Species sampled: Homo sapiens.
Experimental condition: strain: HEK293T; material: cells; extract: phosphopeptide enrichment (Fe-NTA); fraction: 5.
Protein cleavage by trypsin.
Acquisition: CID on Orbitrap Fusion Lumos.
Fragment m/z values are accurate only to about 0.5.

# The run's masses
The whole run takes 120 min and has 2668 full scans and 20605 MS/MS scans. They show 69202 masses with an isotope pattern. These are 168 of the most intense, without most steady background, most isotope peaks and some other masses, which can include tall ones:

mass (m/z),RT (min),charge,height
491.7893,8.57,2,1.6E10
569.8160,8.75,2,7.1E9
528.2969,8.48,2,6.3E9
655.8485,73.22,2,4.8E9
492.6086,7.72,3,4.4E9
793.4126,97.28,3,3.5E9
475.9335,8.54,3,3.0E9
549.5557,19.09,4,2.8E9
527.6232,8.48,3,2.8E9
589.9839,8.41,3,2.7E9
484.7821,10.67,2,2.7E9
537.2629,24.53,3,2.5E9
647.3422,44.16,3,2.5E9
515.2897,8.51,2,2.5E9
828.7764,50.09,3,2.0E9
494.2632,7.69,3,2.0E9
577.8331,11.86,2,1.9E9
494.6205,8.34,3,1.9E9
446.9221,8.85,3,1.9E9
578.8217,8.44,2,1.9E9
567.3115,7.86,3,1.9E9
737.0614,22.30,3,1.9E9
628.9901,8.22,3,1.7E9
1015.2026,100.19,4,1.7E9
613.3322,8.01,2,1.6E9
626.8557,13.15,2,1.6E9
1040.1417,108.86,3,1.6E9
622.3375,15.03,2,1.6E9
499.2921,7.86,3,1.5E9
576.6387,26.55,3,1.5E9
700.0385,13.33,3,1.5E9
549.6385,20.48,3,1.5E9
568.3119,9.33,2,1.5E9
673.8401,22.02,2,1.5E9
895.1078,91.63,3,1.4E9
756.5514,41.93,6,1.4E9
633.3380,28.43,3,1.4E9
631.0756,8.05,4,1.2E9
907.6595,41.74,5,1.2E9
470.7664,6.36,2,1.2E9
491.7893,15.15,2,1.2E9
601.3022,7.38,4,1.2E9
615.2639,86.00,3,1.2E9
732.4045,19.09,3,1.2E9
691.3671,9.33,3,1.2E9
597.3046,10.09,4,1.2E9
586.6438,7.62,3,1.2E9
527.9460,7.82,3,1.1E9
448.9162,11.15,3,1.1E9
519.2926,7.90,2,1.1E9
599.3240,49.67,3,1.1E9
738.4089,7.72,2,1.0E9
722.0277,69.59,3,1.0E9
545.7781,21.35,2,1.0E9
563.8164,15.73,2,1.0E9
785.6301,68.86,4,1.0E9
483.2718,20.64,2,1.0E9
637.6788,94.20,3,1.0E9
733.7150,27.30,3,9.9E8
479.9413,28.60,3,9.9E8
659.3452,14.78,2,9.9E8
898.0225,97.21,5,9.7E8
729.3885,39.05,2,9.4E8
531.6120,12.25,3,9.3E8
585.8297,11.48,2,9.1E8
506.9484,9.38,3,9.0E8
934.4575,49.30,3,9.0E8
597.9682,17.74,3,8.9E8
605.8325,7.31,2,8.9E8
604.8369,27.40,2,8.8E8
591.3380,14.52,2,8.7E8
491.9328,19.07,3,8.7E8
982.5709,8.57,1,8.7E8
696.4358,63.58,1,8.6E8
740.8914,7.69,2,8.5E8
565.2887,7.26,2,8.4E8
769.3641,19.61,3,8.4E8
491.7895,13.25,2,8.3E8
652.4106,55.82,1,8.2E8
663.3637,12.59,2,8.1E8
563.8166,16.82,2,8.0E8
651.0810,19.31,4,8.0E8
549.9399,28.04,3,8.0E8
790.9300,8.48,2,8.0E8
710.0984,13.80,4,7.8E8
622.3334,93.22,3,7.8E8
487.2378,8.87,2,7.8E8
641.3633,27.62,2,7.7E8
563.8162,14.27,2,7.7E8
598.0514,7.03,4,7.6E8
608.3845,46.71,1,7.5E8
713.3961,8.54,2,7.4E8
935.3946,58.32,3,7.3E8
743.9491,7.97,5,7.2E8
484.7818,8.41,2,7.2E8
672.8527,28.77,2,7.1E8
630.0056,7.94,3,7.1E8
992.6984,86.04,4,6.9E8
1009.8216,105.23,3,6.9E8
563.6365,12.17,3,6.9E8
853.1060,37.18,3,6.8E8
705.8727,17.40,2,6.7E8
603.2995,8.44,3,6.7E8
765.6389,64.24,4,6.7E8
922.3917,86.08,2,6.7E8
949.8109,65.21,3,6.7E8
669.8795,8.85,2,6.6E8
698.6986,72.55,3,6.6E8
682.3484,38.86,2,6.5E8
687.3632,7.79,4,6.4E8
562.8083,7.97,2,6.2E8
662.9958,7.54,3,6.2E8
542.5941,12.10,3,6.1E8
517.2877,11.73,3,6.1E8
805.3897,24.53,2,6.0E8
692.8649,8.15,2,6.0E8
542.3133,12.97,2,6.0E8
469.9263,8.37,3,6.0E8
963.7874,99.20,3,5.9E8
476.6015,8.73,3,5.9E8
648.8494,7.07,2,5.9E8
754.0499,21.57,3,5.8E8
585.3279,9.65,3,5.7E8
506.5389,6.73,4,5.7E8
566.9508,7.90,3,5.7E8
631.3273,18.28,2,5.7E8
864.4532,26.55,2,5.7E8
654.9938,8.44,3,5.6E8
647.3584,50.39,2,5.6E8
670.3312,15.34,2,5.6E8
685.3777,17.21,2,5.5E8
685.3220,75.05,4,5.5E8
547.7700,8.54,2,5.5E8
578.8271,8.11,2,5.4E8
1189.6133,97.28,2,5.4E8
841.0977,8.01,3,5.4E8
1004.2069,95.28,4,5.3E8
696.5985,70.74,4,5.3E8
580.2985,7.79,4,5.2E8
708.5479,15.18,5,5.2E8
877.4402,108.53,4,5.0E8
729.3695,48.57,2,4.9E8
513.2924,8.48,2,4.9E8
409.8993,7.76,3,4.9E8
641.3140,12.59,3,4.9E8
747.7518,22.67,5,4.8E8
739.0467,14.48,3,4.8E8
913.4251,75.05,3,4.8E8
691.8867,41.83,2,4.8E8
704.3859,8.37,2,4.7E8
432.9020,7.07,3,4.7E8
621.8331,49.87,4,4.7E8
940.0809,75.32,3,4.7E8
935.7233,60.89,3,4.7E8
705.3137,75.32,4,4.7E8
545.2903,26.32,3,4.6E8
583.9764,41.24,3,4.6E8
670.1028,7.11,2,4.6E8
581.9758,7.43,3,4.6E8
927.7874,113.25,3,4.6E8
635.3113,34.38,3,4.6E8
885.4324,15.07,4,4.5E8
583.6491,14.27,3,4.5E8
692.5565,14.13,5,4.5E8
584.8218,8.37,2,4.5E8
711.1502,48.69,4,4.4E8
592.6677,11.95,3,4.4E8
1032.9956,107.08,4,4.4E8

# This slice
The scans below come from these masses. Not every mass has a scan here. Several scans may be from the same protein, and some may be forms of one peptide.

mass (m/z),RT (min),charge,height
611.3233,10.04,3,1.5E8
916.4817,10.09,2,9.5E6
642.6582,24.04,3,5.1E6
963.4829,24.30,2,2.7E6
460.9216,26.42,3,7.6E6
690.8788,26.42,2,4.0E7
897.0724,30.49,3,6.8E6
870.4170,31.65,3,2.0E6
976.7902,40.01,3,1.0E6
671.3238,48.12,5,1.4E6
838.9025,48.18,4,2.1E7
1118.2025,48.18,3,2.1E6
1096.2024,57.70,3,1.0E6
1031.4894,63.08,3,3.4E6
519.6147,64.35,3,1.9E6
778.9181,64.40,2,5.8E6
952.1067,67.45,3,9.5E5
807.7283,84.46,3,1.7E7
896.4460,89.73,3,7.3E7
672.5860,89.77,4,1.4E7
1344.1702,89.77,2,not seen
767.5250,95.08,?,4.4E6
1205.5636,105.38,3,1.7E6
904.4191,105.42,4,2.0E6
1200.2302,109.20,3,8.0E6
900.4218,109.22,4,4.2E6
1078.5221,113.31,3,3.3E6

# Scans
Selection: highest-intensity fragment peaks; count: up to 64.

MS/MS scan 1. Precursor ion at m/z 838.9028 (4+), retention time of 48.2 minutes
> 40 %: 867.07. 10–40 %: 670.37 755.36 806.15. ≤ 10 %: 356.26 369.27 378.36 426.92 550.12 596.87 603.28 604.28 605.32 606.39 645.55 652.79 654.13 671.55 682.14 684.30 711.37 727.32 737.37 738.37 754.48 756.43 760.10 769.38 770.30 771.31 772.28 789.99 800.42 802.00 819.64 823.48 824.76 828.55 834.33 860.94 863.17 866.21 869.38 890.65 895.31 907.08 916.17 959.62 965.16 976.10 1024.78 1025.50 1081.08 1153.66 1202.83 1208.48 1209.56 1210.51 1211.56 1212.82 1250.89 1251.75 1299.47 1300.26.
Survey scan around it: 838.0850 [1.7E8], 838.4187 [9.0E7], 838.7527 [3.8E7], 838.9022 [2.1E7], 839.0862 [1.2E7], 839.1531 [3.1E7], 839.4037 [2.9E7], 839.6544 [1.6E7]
Leading candidate: (tmt)-SEHTAPPPEEPTDK(tmt)S(ph)PEAEDPLGVER
Confidence: likely, 70%
Lower-ranked matches: (tmt)-SEHTAPPPEEPT(ph)DK(tmt)SPEAEDPLGVER, unlikely, 20%
The doubt is over which residue is modified.
Annotation (best match):
670.37 → y6
671.55 → y6 isotope
684.30 → b4
755.36 → b5
756.43 → b5 isotope
802.00 → y20-H3PO4³⁺ or y19³⁺
819.64 → y13-H3PO4²⁺
867.07 → y21³⁺
976.10 → y16-H3PO4²⁺
1153.66 → y19-H3PO4²⁺
1211.56 → y11

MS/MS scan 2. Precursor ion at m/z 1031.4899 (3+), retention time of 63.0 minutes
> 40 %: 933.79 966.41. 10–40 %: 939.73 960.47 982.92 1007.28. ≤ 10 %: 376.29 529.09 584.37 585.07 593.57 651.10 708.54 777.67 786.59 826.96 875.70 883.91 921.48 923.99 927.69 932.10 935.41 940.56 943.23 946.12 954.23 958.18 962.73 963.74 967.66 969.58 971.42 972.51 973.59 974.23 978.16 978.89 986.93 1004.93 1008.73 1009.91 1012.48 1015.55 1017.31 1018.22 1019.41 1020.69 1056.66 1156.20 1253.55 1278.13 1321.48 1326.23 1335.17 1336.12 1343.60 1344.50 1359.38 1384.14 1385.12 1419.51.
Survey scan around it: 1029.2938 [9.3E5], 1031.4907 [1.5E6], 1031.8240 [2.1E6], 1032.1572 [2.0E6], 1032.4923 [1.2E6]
Leading candidate: no reliable match

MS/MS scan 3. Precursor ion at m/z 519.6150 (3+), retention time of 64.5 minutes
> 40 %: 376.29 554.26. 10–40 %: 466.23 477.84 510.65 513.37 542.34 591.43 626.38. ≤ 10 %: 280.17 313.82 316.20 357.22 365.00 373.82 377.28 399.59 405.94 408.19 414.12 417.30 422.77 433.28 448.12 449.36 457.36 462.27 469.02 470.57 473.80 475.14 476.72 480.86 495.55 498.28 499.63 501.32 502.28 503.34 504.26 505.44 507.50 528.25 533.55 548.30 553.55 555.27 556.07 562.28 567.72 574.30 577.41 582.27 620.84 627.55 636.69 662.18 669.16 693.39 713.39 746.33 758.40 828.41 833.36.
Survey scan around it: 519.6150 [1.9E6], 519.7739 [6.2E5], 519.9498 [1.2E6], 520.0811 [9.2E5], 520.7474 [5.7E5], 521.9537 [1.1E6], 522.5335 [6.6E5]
Leading candidate: (tmt)-LAVISDS(ph)GEK(tmt)
Confidence: confident, 99%
Lower-ranked matches: nothing close
Annotation:
376.29 → y1
377.28 → y1 isotope
417.30 → y6-H3PO4²⁺
466.23 → y6²⁺
477.84 → b8-H3PO4²⁺
505.44 → y2
513.37 → b3
542.34 → b9-H3PO4²⁺
562.28 → y3
591.43 → b9²⁺
626.38 → b4
627.55 → b4 isotope
713.39 → b5
828.41 → b6

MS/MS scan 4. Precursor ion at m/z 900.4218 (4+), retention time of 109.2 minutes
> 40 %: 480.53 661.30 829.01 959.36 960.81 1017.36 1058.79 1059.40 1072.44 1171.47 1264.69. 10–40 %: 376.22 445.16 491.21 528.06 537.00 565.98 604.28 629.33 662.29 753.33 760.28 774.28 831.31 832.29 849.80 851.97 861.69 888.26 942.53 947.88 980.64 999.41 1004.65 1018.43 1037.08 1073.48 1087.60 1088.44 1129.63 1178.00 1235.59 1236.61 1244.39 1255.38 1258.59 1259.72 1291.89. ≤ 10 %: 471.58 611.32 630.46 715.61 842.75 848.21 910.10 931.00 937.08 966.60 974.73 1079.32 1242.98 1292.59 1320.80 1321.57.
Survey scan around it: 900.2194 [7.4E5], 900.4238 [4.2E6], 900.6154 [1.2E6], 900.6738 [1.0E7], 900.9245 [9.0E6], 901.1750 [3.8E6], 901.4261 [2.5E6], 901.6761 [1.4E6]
Leading candidate: (tmt)-NTPSMQALGES(ph)PESSSSELLNLGEGLGLDSNR
Confidence: probable, 85%
Lower-ranked matches: nothing close
Annotation:
376.22 → y3
445.16 → b2
491.21 → y4
604.28 → y5
629.33 → b4
630.46 → b4 isotope
661.30 → y6
662.29 → y6 isotope
760.28 → b5
774.28 → y7
831.31 → y8
832.29 → y8 isotope
888.26 → b6
931.00 → y18²⁺
947.88 → b16-H2O²⁺
959.36 → b7
999.41 → y10-H2O
1017.36 → y10
1018.43 → y10 isotope
1072.44 → b8
1073.48 → b8 isotope
1087.60 → y21²⁺
1171.47 → y22²⁺
1178.00 → b20²⁺
1235.59 → y23²⁺
1244.39 → y12
1258.59 → b10
1320.80 → y25²⁺

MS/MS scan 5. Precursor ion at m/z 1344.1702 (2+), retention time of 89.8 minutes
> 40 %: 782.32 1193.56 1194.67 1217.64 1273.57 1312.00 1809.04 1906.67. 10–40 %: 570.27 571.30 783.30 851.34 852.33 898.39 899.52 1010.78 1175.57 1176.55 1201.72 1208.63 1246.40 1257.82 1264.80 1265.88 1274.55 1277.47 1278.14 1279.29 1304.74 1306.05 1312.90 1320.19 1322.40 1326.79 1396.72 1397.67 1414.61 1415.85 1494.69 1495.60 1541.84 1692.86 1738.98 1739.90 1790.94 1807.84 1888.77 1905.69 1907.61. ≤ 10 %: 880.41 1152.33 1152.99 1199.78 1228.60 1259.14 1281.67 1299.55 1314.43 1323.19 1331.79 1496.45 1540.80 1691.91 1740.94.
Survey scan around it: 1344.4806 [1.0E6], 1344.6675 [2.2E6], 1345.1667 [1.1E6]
Leading candidate: (tmt)-GPGEPDSPTPLHPPT(ph)PPILSTDR
Confidence: likely, 65%
Lower-ranked matches: (tmt)-GPGEPDSPTPLHPPTPPILS(ph)TDR, unlikely, 15%; (tmt)-GPGEPDSPTPLHPPTPPILST(ph)DR, unlikely, 5%
The doubt is over which residue is modified.
Annotation (best match):
570.27 → b4
571.30 → b4 isotope
782.32 → b6
783.30 → b6 isotope
851.34 → b7-H2O
852.33 → b7-H2O isotope
880.41 → y8-H2O
898.39 → y8
899.52 → y8 isotope
1010.78 → y19-H3PO4²⁺ or y18²⁺
1152.99 → y21²⁺
1175.57 → y11-H3PO4
1176.55 → y10
1199.78 → b21²⁺
1273.57 → y11
1274.55 → y11 isotope
1396.72 → b12-H2O
1414.61 → b12
1691.91 → b15-H3PO4
1807.84 → y17-H3PO4

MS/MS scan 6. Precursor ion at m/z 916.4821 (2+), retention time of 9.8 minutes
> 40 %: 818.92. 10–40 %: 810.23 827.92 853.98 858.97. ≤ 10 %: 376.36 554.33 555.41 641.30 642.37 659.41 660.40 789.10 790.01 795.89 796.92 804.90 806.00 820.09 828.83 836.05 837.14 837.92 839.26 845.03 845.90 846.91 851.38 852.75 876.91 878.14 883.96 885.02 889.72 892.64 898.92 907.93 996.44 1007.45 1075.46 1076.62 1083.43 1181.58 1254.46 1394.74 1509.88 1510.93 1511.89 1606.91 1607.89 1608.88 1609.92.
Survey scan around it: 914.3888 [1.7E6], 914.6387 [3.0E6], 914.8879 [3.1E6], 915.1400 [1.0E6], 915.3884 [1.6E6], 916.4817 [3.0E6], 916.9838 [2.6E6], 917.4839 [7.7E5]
Leading candidate: (tmt)-VRS(ph)PTRS(ph)PSVK(tmt)
Confidence: likely, 65%
Lower-ranked matches: (tmt)-VRSPT(ph)RS(ph)PSVK(tmt), unlikely, 15%
The doubt is over which residue is modified.
Annotation (best match):
554.33 → b3-H3PO4
555.41 → b3-H3PO4 isotope
659.41 → y4
660.40 → y4 isotope
1075.46 → b7-H3PO4

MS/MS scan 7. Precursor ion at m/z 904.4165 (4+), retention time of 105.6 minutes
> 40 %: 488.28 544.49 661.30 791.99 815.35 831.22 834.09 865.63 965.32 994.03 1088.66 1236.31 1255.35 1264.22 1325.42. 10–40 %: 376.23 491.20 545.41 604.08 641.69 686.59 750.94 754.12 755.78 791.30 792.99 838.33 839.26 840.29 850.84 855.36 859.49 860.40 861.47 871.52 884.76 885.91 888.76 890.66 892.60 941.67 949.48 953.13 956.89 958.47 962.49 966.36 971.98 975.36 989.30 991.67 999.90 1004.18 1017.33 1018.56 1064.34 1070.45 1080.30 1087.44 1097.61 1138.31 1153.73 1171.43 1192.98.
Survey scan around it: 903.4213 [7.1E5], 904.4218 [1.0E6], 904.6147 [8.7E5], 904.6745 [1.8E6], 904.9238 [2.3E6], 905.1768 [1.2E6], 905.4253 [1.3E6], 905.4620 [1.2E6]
Against scan 4, this peptide measures about 15.98 Da heavier. The peaks in common include scan 4's y3, y4, y5, y6, y8, y10, y21²⁺ and y22²⁺. Shifted by that mass: that scan's b7 to 975.36, b8 to 1088.66.
Leading candidate: (tmt)-NTPSM(ox)QALGES(ph)PESSSSELLNLGEGLGLDSNR
Confidence: possible, 60%
Lower-ranked matches: (tmt)-NTPSM(ox)QALGESPESSSS(ph)ELLNLGEGLGLDSNR, unlikely, 10%; (tmt)-NTPSM(ox)QALGESPESS(ph)SSELLNLGEGLGLDSNR, unlikely, 5%; (tmt)-NTPSM(ox)QALGESPESSS(ph)SELLNLGEGLGLDSNR, unlikely, 5%
The doubt is over which residue is modified.
Annotation (best match):
376.23 → y3
491.20 → y4
604.08 → y5
661.30 → y6
831.22 → y8
958.47 → b7-NH3
965.32 → b16²⁺
975.36 → b7
1017.33 → y10
1070.45 → b8-H2O
1087.44 → y21²⁺
1088.66 → b8
1171.43 → y22²⁺
1264.22 → y24²⁺

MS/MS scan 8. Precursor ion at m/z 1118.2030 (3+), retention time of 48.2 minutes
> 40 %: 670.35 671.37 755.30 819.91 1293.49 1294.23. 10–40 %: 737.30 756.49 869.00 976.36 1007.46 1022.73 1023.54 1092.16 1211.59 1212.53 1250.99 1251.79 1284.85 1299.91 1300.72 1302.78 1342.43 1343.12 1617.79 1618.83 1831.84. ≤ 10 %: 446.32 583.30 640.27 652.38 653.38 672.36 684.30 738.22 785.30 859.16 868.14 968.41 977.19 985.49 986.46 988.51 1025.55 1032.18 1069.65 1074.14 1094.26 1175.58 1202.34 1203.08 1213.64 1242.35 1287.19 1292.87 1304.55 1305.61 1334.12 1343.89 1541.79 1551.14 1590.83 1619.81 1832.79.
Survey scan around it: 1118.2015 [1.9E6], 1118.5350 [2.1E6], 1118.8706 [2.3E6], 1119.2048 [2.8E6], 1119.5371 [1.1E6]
Leading candidate: (tmt)-SEHTAPPPEEPTDK(tmt)S(ph)PEAEDPLGVER
Confidence: confident, 99%
Lower-ranked matches: nothing close
Annotation:
446.32 → b2
583.30 → b3
652.38 → y6-H2O
670.35 → y6
671.37 → y6 isotope
684.30 → b4
737.30 → b5-H2O or y18-H3PO4³⁺
755.30 → b5
756.49 → b5 isotope
785.30 → y7
819.91 → y13-H3PO4²⁺
968.41 → y9-NH3
976.36 → y15²⁺ or y16-H3PO4²⁺
985.49 → y9
986.46 → y9 isotope
1022.73 → b15-H3PO4²⁺
1175.58 → b9
1211.59 → y11
1250.99 → y20²⁺
1284.85 → b19²⁺
1293.49 → b20-H3PO4²⁺
1299.91 → y21²⁺
1304.55 → b10
1305.61 → b10 isotope
1342.43 → b20²⁺
1617.79 → b13

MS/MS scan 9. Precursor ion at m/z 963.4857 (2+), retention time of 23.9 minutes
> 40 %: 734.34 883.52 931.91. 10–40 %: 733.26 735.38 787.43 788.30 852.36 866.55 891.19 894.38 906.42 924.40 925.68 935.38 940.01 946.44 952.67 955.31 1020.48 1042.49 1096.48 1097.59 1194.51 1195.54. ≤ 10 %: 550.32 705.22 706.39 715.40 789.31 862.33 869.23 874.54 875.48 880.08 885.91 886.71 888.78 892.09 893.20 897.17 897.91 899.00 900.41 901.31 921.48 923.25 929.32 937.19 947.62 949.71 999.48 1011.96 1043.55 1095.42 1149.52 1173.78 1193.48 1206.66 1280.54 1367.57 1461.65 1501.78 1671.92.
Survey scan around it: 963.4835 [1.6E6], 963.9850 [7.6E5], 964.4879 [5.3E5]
Leading candidate: (tmt)-VTSSEPPNPAS(ph)SSK(tmt)
Confidence: likely, 65%
Lower-ranked matches: (tmt)-VTSSEPPNPASS(ph)SK(tmt), unlikely, 15%; (tmt)-VTSSEPPNPASSS(ph)K(tmt), unlikely, 10%
The doubt is over which residue is modified.
Annotation (best match):
550.32 → y3
715.40 → b5-H2O
733.26 → b5
787.43 → y6-H3PO4
901.31 → y7-H3PO4
955.31 → parent-NH3²⁺
999.48 → y7
1095.42 → y9-H3PO4
1096.48 → y8
1097.59 → y8 isotope
1193.48 → y9

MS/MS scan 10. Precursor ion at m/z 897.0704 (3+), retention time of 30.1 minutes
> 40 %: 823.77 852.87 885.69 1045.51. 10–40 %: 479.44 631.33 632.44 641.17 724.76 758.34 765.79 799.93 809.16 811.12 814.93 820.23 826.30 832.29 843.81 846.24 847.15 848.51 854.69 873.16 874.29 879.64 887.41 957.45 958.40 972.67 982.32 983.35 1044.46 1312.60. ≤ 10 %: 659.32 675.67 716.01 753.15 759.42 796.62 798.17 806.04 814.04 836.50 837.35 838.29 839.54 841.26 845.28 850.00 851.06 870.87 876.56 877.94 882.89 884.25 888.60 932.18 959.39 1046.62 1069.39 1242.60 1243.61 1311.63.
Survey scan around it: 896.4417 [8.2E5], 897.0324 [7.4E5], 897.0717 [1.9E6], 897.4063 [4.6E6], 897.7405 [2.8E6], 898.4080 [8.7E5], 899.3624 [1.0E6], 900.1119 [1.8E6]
Leading candidate: (tmt)-ALSSAVQASPTS(ph)PGGSPSS(ph)PSSGQR
Confidence: possible, 50%
Lower-ranked matches: (tmt)-ALSSAVQASPTSPGGS(ph)PSS(ph)PSSGQR, unlikely, 35%
The doubt is over which residue is modified.
Annotation (best match):
631.33 → y6
641.17 → y13²⁺ or b5-H2O
659.32 → b5
724.76 → y14²⁺
758.34 → b6
759.42 → b6 isotope
798.17 → y7
811.12 → b15²⁺
823.77 → y16²⁺
854.69 → b16²⁺
884.25 → y9-H3PO4
957.45 → b8
982.32 → y9
1044.46 → b9
1069.39 → y10
1242.60 → b11
1311.63 → b12-H3PO4

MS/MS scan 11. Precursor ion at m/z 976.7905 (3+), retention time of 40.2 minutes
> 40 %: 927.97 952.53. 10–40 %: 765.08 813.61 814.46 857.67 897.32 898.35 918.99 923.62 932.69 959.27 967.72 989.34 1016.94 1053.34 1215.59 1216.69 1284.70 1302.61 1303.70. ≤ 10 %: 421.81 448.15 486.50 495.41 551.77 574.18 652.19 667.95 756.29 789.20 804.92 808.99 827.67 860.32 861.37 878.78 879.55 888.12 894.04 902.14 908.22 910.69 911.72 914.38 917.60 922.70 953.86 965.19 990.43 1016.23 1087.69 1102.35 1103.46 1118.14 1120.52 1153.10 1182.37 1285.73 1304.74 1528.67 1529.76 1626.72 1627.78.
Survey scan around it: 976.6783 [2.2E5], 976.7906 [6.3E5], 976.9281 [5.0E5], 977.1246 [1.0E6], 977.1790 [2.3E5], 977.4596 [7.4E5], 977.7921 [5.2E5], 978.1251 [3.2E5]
Leading candidate: (tmt)-ESQNTAEIISPPS(ph)PDRPPHSQTSGS
Confidence: probable, 85%
Lower-ranked matches: (tmt)-ESQNTAEIISPPSPDRPPHSQTS(ph)GS, unlikely, 5%
The doubt is over which residue is modified.
Annotation (best match):
574.18 → b3
667.95 → y13-H3PO4²⁺
765.08 → y14²⁺ or y15-H3PO4²⁺
789.20 → b5
804.92 → y15-H2O²⁺
813.61 → y15²⁺
857.67 → y24³⁺ or y16²⁺
860.32 → b6
897.32 → y9
898.35 → y9 isotope
914.38 → y17²⁺
967.72 → b16-H3PO4²⁺
989.34 → b7
990.43 → b7 isotope
1016.94 → b16²⁺
1053.34 → y10
1102.35 → b8
1215.59 → b9
1216.69 → b9 isotope
1302.61 → b10
1303.70 → b10 isotope
1528.67 → y15-H3PO4
1626.72 → y15
1627.78 → y15 isotope

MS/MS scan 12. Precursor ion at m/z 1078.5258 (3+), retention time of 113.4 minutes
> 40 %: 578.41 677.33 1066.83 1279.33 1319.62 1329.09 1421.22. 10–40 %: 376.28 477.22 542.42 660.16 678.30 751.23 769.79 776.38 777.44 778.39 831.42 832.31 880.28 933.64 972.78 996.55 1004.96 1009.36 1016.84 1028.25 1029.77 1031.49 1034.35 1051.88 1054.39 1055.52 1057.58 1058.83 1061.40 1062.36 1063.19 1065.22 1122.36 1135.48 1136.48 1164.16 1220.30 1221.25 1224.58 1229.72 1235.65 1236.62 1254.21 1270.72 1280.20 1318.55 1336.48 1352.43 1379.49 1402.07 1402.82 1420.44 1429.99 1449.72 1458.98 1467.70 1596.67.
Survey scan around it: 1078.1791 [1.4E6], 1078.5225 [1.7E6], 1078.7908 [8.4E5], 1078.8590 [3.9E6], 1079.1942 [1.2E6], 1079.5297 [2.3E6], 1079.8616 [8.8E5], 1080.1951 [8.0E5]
Leading candidate: (tmt)-ASS(ph)PVEELLTMEDEGNSDMLVVTTK(tmt)
Confidence: likely, 80%
Lower-ranked matches: (tmt)-AS(ph)SPVEELLTMEDEGNSDMLVVTTK(tmt), unlikely, 20%
The doubt is over which residue is modified.
Annotation (best match):
376.28 → y1
477.22 → y2
578.41 → y3
677.33 → y4
678.30 → y4 isotope
751.23 → b5
776.38 → y5
777.44 → y5 isotope
880.28 → b6
1009.36 → b7
1122.36 → b8
1135.48 → y8
1164.16 → b19-H2O²⁺
1229.72 → b20²⁺
1235.65 → b9
1236.62 → b9 isotope
1279.33 → b21²⁺
1318.55 → b10-H2O or y10-H2O
1319.62 → b22-H2O²⁺ or y10-NH3
1329.09 → b22²⁺
1336.48 → b10 or y10
1379.49 → b23²⁺
1429.99 → b24²⁺
1467.70 → b11
1596.67 → b12

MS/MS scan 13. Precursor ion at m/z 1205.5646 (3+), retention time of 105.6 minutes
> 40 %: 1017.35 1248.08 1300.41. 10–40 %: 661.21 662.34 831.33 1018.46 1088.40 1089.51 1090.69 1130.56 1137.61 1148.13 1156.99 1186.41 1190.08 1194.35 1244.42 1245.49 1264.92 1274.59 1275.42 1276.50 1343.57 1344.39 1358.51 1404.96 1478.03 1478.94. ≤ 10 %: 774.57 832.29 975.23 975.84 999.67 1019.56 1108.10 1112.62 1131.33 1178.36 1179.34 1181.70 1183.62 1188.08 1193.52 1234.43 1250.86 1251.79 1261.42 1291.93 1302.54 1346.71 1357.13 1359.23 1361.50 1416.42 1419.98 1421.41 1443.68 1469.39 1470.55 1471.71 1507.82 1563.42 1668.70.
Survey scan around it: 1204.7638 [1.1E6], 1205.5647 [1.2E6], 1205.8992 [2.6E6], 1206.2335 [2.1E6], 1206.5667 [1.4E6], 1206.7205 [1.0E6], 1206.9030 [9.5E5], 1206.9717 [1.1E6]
Leading candidate: (tmt)-NTPSM(ox)QALGES(ph)PESSSSELLNLGEGLGLDSNR
Confidence: unlikely, 20%
Lower-ranked matches: (tmt)-NTPSM(ox)QALGESPESSSS(ph)ELLNLGEGLGLDSNR, unlikely, 15%; (tmt)-NTPSM(ox)QALGESPESSS(ph)SELLNLGEGLGLDSNR, unlikely, 15%; (tmt)-NTPSM(ox)QALGESPES(ph)SSSELLNLGEGLGLDSNR, unlikely, 15%
The doubt is over which residue is modified.
Annotation (best match):
661.21 → y6
662.34 → y6 isotope
831.33 → y8
832.29 → y8 isotope
975.23 → b7
1017.35 → y10
1018.46 → y10 isotope
1088.40 → b8
1089.51 → b8 isotope
1130.56 → y11
1186.41 → y23-H3PO4²⁺ or b20²⁺
1244.42 → y12
1274.59 → b10
1343.57 → b11-H3PO4 or b24-H3PO4²⁺
1419.98 → y27²⁺
1470.55 → y14
1471.71 → y14 isotope
1478.03 → b26²⁺
1668.70 → y16-H2O

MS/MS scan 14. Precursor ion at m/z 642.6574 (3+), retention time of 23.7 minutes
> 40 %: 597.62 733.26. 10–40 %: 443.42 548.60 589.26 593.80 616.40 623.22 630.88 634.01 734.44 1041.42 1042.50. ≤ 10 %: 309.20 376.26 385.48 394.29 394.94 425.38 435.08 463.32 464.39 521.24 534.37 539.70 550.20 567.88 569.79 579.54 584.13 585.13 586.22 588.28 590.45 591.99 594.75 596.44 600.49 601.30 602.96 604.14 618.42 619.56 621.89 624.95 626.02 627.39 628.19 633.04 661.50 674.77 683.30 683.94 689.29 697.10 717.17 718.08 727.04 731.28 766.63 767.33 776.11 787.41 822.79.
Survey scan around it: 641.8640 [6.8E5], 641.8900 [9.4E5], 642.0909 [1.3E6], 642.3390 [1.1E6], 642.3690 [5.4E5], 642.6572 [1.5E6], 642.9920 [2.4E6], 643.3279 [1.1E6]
Leading candidate: (tmt)-VTSSEPPNPAS(ph)SSK(tmt)
Confidence: probable, 85%
Lower-ranked matches: (tmt)-VTSSEPPNPASS(ph)SK(tmt), unlikely, 10%
The doubt is over which residue is modified.
Annotation (best match):
376.26 → y1
443.42 → y6²⁺
463.32 → y2
548.60 → y8²⁺ or y9-H3PO4²⁺
550.20 → y3
597.62 → y9²⁺
604.14 → b4
717.17 → y4
718.08 → y4 isotope
733.26 → b5
734.44 → b5 isotope
787.41 → y6-H3PO4
1041.42 → b8

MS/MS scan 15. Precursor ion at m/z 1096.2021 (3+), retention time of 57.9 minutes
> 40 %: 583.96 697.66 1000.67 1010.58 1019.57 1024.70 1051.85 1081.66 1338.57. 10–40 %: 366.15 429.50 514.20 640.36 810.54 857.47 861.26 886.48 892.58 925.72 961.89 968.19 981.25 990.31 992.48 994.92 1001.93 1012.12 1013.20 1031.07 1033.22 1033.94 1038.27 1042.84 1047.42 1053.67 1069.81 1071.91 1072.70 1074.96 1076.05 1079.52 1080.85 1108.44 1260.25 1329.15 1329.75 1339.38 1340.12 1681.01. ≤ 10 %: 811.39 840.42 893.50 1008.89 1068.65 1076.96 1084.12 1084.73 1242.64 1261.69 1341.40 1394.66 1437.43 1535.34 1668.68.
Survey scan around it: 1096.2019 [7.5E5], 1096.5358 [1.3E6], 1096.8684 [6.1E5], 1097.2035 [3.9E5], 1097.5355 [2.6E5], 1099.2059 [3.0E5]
Leading candidate: (tmt)-QAAK(tmt)PPDLNPETEESIPSRSS(ph)PEGPD
Confidence: likely, 80%
Lower-ranked matches: (tmt)-QAAK(tmt)PPDLNPETEESIPSRS(ph)SPEGPD, unlikely, 15%
The doubt is over which residue is modified.
Annotation (best match):
429.50 → b4²⁺ or b2
514.20 → y5
583.96 → b7²⁺
640.36 → b8²⁺
697.66 → b9²⁺
810.54 → b11²⁺
857.47 → b4
861.26 → b12²⁺
892.58 → b21-H3PO4³⁺
925.72 → b13²⁺
981.25 → b14-H2O²⁺
990.31 → b14²⁺
1000.67 → b23³⁺
1010.58 → y10-H3PO4
1012.12 → y19-H3PO4²⁺
1019.57 → b24³⁺ or b25-H3PO4³⁺
1024.70 → b15-H2O²⁺
1033.94 → b15²⁺
1051.85 → b6 or b25³⁺
1069.81 → y20-H3PO4²⁺
1108.44 → y10
1260.25 → b19²⁺
1261.69 → b8-H2O
1338.57 → b21-H3PO4²⁺
1437.43 → y13

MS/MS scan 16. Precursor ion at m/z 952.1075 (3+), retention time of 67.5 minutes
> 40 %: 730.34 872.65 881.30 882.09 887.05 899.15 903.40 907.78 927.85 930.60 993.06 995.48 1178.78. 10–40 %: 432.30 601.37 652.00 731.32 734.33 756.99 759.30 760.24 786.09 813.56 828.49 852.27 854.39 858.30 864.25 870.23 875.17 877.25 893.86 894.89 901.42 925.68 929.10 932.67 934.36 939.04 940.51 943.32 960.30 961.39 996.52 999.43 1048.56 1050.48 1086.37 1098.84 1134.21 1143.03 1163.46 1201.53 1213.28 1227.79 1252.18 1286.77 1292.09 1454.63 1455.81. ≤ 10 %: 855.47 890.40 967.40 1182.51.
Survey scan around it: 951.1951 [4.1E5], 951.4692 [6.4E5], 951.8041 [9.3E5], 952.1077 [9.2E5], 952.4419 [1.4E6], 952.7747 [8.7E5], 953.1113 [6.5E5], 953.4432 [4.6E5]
Leading candidate: (tmt)-SDTPEVHPPLPISQS(ph)PENESNDR
Confidence: probable, 90%
Lower-ranked matches: (tmt)-SDTPEVHPPLPIS(ph)QSPENESNDR, unlikely, 10%
The doubt is over which residue is modified.
Annotation (best match):
432.30 → b2 or y7²⁺
652.00 → b10²⁺
734.33 → y6
756.99 → b12²⁺
759.30 → b5
760.24 → b5 isotope
858.30 → b6
899.15 → b15-H3PO4²⁺
930.60 → y16²⁺
939.04 → b15-H2O²⁺
943.32 → y8-NH3
960.30 → y8
961.39 → y8 isotope
995.48 → b7
999.43 → y17²⁺ or y18-H3PO4²⁺
1048.56 → y18²⁺
1182.51 → b19²⁺
1454.63 → y13-H3PO4

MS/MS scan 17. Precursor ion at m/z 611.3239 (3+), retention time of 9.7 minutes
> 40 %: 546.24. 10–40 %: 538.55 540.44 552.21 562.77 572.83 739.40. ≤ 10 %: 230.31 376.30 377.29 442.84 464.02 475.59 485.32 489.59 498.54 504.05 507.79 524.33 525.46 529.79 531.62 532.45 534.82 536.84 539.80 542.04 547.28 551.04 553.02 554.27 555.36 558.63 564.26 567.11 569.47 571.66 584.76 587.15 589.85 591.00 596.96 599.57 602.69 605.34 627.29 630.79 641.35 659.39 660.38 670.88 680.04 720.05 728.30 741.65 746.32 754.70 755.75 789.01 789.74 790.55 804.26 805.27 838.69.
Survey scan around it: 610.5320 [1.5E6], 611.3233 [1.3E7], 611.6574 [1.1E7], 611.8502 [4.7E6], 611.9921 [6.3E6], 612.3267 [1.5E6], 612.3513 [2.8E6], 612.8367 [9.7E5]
Leading candidate: (tmt)-VRS(ph)PTRS(ph)PSVK(tmt)
Confidence: possible, 60%
Lower-ranked matches: (tmt)-VRSPT(ph)RS(ph)PSVK(tmt), unlikely, 15%; (tmt)-VRSPTRS(ph)PS(ph)VK(tmt), unlikely, 15%; (tmt)-VRS(ph)PTRSPS(ph)VK(tmt), unlikely, 5%
The doubt is over which residue is modified.
Annotation (best match):
376.30 → y1
442.84 → y6-H3PO4²⁺
504.05 → b6²⁺
538.55 → b7-H3PO4²⁺
554.27 → b3-H3PO4
555.36 → b3-H3PO4 isotope
562.77 → y3
591.00 → y8²⁺
641.35 → y4-H2O
659.39 → y4
660.38 → y4 isotope

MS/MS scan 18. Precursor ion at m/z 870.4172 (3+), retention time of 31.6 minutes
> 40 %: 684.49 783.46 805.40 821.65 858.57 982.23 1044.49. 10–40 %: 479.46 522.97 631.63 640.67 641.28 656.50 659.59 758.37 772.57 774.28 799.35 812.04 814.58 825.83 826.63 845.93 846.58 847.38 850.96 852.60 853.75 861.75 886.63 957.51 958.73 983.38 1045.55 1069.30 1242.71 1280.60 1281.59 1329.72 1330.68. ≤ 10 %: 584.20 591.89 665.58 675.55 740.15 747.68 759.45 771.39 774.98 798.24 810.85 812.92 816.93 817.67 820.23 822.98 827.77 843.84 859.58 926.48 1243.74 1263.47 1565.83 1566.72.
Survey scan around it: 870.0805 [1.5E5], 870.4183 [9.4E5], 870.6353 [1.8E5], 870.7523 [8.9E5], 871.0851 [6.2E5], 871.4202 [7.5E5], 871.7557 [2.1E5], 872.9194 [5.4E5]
Leading candidate: (tmt)-ALSSAVQASPTSPGGSPSS(ph)PSSGQR
Confidence: probable, 85%
Lower-ranked matches: (tmt)-ALSSAVQASPTSPGGSPS(ph)SPSSGQR, unlikely, 5%
The doubt is over which residue is modified.
Annotation (best match):
479.46 → b8²⁺
522.97 → b9²⁺
591.89 → y13-H3PO4²⁺
640.67 → y13²⁺
656.50 → b12-H2O²⁺
659.59 → b5
665.58 → b12²⁺
684.49 → y14²⁺
758.37 → b6
759.45 → b6 isotope
771.39 → b15²⁺
774.28 → y16-H2O²⁺
783.46 → y16²⁺
798.24 → y7
805.40 → b16-H2O²⁺
814.58 → b16²⁺
886.63 → b7
926.48 → y19²⁺
957.51 → b8
982.23 → y9
983.38 → y9 isotope
1044.49 → b9
1045.55 → b9 isotope
1069.30 → y10
1242.71 → b11
1243.74 → b11 isotope
1263.47 → y13-NH3
1280.60 → y13
1281.59 → y13 isotope
1329.72 → b12
1330.68 → b12 isotope
1565.83 → y16
1566.72 → y16 isotope

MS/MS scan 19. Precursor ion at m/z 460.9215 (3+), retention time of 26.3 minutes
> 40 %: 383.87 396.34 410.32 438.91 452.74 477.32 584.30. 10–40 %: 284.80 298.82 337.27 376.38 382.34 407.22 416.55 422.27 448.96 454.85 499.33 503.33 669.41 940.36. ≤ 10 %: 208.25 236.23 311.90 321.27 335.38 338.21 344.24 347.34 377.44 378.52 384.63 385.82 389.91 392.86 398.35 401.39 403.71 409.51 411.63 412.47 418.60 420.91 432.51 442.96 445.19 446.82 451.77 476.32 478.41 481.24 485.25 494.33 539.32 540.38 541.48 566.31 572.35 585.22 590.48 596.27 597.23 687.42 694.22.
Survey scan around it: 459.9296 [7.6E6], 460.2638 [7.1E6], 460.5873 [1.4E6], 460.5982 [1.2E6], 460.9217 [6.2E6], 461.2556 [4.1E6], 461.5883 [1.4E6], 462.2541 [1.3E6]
Leading candidate: (tmt)-EGT(ph)PPLTK(tmt)
Confidence: confident, 99%
Lower-ranked matches: nothing close
Annotation:
298.82 → b4-H3PO4²⁺
344.24 → y4²⁺
347.34 → b5-H3PO4²⁺
376.38 → y1
377.44 → y1 isotope
383.87 → y5-H2O²⁺
392.86 → y5²⁺
396.34 → b5²⁺
398.35 → b2-H2O
452.74 → b6²⁺
477.32 → y2
478.41 → y2 isotope
499.33 → b3-H3PO4
590.48 → y3
596.27 → b4-H3PO4
597.23 → b3
687.42 → y4
694.22 → b4

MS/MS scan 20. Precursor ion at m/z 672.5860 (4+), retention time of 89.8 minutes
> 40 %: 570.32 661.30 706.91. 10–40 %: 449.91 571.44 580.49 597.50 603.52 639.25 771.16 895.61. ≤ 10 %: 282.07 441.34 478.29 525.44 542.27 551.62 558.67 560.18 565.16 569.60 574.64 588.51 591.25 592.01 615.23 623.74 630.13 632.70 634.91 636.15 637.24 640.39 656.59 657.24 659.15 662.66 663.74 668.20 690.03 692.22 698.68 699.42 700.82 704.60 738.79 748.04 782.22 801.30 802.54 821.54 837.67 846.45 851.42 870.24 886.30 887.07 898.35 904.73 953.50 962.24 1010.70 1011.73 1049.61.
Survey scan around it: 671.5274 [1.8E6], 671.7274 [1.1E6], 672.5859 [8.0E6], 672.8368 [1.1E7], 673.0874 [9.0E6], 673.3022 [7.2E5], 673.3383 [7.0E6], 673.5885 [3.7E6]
Leading candidate: (tmt)-GPGEPDS(ph)PTPLHPPTPPILSTDR
Confidence: probable, 95%
Lower-ranked matches: nothing close
Annotation:
449.91 → y8²⁺
478.29 → y4
570.32 → b4
571.44 → b4 isotope
580.49 → y16³⁺
591.25 → y5
597.50 → y11²⁺
603.52 → y17-H3PO4³⁺
636.15 → y17³⁺
639.25 → a5
700.82 → y19-H2O³⁺
706.91 → y19³⁺
771.16 → y14²⁺
782.22 → b6
821.54 → y15²⁺
846.45 → b15-H3PO4²⁺
851.42 → b7-H3PO4
870.24 → y16²⁺
895.61 → b15²⁺
962.24 → y18-H3PO4²⁺

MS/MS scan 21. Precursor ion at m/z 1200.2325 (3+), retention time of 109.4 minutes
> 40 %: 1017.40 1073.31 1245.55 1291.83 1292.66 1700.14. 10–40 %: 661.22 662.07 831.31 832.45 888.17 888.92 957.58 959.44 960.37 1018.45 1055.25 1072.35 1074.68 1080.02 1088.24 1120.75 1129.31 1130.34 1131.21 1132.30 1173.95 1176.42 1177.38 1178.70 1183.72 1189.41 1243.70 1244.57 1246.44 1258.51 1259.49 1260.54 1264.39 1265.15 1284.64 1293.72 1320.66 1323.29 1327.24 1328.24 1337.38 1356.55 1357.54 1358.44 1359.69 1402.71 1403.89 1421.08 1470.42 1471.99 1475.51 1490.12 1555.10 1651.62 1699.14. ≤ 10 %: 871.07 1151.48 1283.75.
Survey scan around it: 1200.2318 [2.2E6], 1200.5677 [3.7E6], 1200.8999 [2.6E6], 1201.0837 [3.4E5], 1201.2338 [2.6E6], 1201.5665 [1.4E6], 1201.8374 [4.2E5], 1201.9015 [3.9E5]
The same neutral mass as scan 4, in a different charge state and at about the same time. Recurring here: that scan's b7, b10, y6, y8, y10, y12 and y25²⁺.
Leading candidate: (tmt)-NTPSMQALGES(ph)PESSSSELLNLGEGLGLDSNR
Confidence: possible, 60%
Lower-ranked matches: (tmt)-NTPSMQALGESPESSS(ph)SELLNLGEGLGLDSNR, unlikely, 5%; (tmt)-NTPSMQALGESPES(ph)SSSELLNLGEGLGLDSNR, unlikely, 5%; (tmt)-NTPSMQALGESPESS(ph)SSELLNLGEGLGLDSNR, unlikely, 5%
The doubt is over which residue is modified.
Annotation (best match):
661.22 → y6
831.31 → y8
959.44 → b7
960.37 → y9
1017.40 → y10
1018.45 → y10 isotope
1072.35 → b19-H3PO4²⁺ or b8
1130.34 → y11
1131.21 → y11 isotope
1244.57 → y12
1258.51 → b10
1291.83 → b22²⁺
1320.66 → y25²⁺
1356.55 → y26²⁺
1421.08 → b26-H3PO4²⁺
1555.10 → b28²⁺
1651.62 → b13

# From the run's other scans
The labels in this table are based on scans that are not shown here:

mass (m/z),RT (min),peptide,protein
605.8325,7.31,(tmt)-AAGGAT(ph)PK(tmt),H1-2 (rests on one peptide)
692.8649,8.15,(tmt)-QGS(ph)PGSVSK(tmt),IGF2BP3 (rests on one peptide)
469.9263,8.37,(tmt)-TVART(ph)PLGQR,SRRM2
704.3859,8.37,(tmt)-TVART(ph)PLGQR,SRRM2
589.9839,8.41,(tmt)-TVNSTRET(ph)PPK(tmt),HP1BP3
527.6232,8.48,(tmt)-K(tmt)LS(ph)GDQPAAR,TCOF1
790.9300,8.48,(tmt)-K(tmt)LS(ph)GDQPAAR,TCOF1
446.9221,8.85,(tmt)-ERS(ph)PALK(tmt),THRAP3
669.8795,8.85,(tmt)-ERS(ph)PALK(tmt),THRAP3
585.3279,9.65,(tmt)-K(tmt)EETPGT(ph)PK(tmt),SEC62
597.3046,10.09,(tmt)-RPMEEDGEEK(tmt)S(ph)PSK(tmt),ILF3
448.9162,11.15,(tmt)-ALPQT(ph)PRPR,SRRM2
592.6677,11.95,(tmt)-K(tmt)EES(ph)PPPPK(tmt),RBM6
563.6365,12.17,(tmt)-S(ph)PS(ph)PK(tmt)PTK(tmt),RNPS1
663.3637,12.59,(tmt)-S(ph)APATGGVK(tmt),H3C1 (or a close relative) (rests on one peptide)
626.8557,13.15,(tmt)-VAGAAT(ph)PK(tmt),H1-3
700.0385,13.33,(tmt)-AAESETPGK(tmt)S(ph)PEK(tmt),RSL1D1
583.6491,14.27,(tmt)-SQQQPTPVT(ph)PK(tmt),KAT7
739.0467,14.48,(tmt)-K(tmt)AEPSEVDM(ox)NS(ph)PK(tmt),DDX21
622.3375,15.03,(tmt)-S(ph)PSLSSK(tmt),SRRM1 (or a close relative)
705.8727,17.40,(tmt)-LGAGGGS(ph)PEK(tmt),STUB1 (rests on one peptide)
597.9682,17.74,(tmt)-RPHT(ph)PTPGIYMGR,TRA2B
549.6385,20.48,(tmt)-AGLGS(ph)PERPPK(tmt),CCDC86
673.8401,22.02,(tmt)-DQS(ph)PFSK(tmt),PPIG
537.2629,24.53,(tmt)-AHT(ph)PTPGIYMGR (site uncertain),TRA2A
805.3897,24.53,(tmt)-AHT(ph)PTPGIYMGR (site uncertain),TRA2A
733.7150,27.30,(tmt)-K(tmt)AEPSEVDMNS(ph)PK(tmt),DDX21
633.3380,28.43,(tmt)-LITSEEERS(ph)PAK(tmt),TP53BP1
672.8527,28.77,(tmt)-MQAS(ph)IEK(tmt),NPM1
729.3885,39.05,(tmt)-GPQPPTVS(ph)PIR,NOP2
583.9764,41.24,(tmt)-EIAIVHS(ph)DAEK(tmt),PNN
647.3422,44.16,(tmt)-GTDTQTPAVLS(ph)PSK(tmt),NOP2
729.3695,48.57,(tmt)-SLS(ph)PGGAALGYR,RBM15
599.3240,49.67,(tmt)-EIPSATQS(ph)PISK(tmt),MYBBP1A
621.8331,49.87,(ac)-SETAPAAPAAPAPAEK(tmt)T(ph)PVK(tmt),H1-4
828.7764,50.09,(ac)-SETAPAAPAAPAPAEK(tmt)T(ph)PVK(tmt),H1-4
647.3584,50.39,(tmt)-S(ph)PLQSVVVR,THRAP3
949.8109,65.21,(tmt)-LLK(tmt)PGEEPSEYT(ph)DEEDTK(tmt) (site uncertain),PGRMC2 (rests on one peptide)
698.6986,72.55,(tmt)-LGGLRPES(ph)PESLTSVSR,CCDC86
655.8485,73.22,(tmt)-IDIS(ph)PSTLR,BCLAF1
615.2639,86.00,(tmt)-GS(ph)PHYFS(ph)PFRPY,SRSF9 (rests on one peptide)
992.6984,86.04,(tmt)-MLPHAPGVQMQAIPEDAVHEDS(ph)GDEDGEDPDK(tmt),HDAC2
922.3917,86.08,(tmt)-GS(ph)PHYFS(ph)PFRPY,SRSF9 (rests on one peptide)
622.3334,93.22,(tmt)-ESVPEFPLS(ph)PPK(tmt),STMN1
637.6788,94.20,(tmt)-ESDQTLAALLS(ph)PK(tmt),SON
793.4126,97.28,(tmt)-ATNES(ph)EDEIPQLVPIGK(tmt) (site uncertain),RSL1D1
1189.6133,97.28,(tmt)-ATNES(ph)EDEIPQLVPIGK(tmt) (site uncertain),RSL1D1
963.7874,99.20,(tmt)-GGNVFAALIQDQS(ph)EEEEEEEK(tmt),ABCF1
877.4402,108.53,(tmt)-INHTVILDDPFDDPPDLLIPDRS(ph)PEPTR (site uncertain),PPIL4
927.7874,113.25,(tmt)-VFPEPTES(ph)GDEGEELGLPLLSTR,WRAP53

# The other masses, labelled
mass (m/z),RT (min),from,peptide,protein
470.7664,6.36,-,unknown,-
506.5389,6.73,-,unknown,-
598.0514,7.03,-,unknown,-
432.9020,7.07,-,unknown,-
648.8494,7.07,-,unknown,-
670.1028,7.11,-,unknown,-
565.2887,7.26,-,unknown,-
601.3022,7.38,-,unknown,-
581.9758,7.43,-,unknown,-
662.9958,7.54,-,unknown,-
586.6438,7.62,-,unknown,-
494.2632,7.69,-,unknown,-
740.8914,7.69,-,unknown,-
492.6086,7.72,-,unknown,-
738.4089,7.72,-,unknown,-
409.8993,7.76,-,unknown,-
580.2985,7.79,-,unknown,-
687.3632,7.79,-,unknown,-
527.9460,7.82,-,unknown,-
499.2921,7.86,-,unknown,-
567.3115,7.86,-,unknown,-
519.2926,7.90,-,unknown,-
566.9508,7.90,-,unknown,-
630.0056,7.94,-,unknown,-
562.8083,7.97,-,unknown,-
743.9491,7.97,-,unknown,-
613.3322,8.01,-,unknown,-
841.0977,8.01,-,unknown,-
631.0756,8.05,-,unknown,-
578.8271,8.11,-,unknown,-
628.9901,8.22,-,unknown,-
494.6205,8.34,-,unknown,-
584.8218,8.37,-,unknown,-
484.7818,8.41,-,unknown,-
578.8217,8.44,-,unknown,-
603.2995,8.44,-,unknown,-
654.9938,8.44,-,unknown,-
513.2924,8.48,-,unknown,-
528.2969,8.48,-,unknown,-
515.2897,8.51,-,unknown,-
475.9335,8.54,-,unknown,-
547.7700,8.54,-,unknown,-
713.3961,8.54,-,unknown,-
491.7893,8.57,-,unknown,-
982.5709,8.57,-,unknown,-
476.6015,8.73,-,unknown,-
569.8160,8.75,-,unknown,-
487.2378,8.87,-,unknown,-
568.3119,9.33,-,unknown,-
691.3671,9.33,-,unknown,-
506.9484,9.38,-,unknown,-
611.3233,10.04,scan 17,(tmt)-VRS(ph)PTRS(ph)PSVK(tmt) (site uncertain),KMT2A
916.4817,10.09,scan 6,(tmt)-VRS(ph)PTRS(ph)PSVK(tmt) (site uncertain),KMT2A
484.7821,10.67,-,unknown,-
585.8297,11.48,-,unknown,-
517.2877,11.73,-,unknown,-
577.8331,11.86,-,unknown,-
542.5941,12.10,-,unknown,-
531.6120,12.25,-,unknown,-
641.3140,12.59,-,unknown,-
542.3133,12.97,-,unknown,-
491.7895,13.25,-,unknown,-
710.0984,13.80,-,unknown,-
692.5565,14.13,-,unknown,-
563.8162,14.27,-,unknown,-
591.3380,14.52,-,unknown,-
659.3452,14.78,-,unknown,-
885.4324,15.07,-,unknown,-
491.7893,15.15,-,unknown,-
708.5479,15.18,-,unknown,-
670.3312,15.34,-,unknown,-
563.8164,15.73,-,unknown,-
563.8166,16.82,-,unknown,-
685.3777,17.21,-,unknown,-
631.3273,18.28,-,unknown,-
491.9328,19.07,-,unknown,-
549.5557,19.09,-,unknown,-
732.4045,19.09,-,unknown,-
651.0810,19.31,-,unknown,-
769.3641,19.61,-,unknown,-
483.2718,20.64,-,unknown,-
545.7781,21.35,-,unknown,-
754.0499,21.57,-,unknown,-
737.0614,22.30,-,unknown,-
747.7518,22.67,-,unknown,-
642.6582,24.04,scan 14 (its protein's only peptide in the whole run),(tmt)-VTSSEPPNPAS(ph)SSK(tmt) (site uncertain),UBXN4 (rests on one peptide)
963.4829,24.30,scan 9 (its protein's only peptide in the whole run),(tmt)-VTSSEPPNPAS(ph)SSK(tmt) (site uncertain),UBXN4 (rests on one peptide)
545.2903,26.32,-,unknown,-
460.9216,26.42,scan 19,(tmt)-EGT(ph)PPLTK(tmt),KMT2A
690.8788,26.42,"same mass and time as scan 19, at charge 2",(tmt)-EGT(ph)PPLTK(tmt),KMT2A
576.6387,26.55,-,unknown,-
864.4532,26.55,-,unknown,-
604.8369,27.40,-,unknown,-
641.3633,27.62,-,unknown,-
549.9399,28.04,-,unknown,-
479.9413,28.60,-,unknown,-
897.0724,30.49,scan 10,(tmt)-ALSSAVQASPTS(ph)PGGSPSS(ph)PSSGQR (site uncertain),KMT2A
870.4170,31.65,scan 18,(tmt)-ALSSAVQASPTSPGGSPSS(ph)PSSGQR (site uncertain),KMT2A
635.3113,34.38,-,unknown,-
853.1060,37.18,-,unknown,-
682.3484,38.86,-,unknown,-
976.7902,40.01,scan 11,(tmt)-ESQNTAEIISPPS(ph)PDRPPHSQTSGS (site uncertain),KMT2A
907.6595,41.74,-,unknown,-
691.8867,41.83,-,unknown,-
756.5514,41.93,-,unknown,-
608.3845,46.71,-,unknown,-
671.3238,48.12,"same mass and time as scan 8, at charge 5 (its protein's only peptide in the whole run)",(tmt)-SEHTAPPPEEPTDK(tmt)S(ph)PEAEDPLGVER,ZNF512B (rests on one peptide)
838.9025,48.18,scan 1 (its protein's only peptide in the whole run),(tmt)-SEHTAPPPEEPTDK(tmt)S(ph)PEAEDPLGVER (site uncertain),ZNF512B (rests on one peptide)
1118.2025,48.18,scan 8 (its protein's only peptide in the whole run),(tmt)-SEHTAPPPEEPTDK(tmt)S(ph)PEAEDPLGVER,ZNF512B (rests on one peptide)
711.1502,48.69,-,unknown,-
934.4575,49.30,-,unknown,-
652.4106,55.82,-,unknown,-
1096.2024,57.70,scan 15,(tmt)-QAAK(tmt)PPDLNPETEESIPSRSS(ph)PEGPD (site uncertain),KMT2A
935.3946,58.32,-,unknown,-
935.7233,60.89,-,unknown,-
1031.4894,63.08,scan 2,unknown,-
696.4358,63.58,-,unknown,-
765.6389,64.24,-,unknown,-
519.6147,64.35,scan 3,(tmt)-LAVISDS(ph)GEK(tmt),KMT2A
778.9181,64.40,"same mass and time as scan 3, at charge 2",(tmt)-LAVISDS(ph)GEK(tmt),KMT2A
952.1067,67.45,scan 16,(tmt)-SDTPEVHPPLPISQS(ph)PENESNDR (site uncertain),KMT2A
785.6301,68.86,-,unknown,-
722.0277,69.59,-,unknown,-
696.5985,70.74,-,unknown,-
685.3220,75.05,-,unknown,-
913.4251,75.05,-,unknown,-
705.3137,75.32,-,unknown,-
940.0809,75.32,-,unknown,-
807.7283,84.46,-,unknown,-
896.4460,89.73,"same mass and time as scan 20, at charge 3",(tmt)-GPGEPDS(ph)PTPLHPPTPPILSTDR,KMT2A
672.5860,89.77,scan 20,(tmt)-GPGEPDS(ph)PTPLHPPTPPILSTDR,KMT2A
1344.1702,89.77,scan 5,(tmt)-GPGEPDSPTPLHPPT(ph)PPILSTDR (site uncertain),KMT2A
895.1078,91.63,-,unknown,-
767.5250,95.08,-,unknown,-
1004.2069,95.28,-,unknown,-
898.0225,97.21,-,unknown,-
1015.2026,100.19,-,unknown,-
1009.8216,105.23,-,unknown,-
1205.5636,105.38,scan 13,(tmt)-NTPSM(ox)QALGES(ph)PESSSSELLNLGEGLGLDSNR (only a guess),"KMT2A, if the peptide is right"
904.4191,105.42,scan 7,(tmt)-NTPSM(ox)QALGES(ph)PESSSSELLNLGEGLGLDSNR (uncertain),"KMT2A, if the peptide is right"
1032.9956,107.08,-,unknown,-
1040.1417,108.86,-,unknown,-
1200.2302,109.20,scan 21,(tmt)-NTPSMQALGES(ph)PESSSSELLNLGEGLGLDSNR (uncertain),"KMT2A, if the peptide is right"
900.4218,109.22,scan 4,(tmt)-NTPSMQALGES(ph)PESSSSELLNLGEGLGLDSNR,KMT2A
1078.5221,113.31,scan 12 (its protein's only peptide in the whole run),(tmt)-ASS(ph)PVEELLTMEDEGNSDMLVVTTK(tmt) (site uncertain),TAX1BP1 (rests on one peptide)

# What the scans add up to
- Scans 3, 4, 5, 6, 10, 11, 15, 16, 17, 18, 19 and 20: 9 peptides of Histone-lysine N-methyltransferase 2A (KMT2A, Q03164). These scans cover residues 159-169, 335-342, 504-526, 1665-1690, 1831-1853, 2109-2133, 2856-2887, 2949-2958 and 3500-3524 of its 3969 residues. Scans 7, 13 and 21 may belong here too.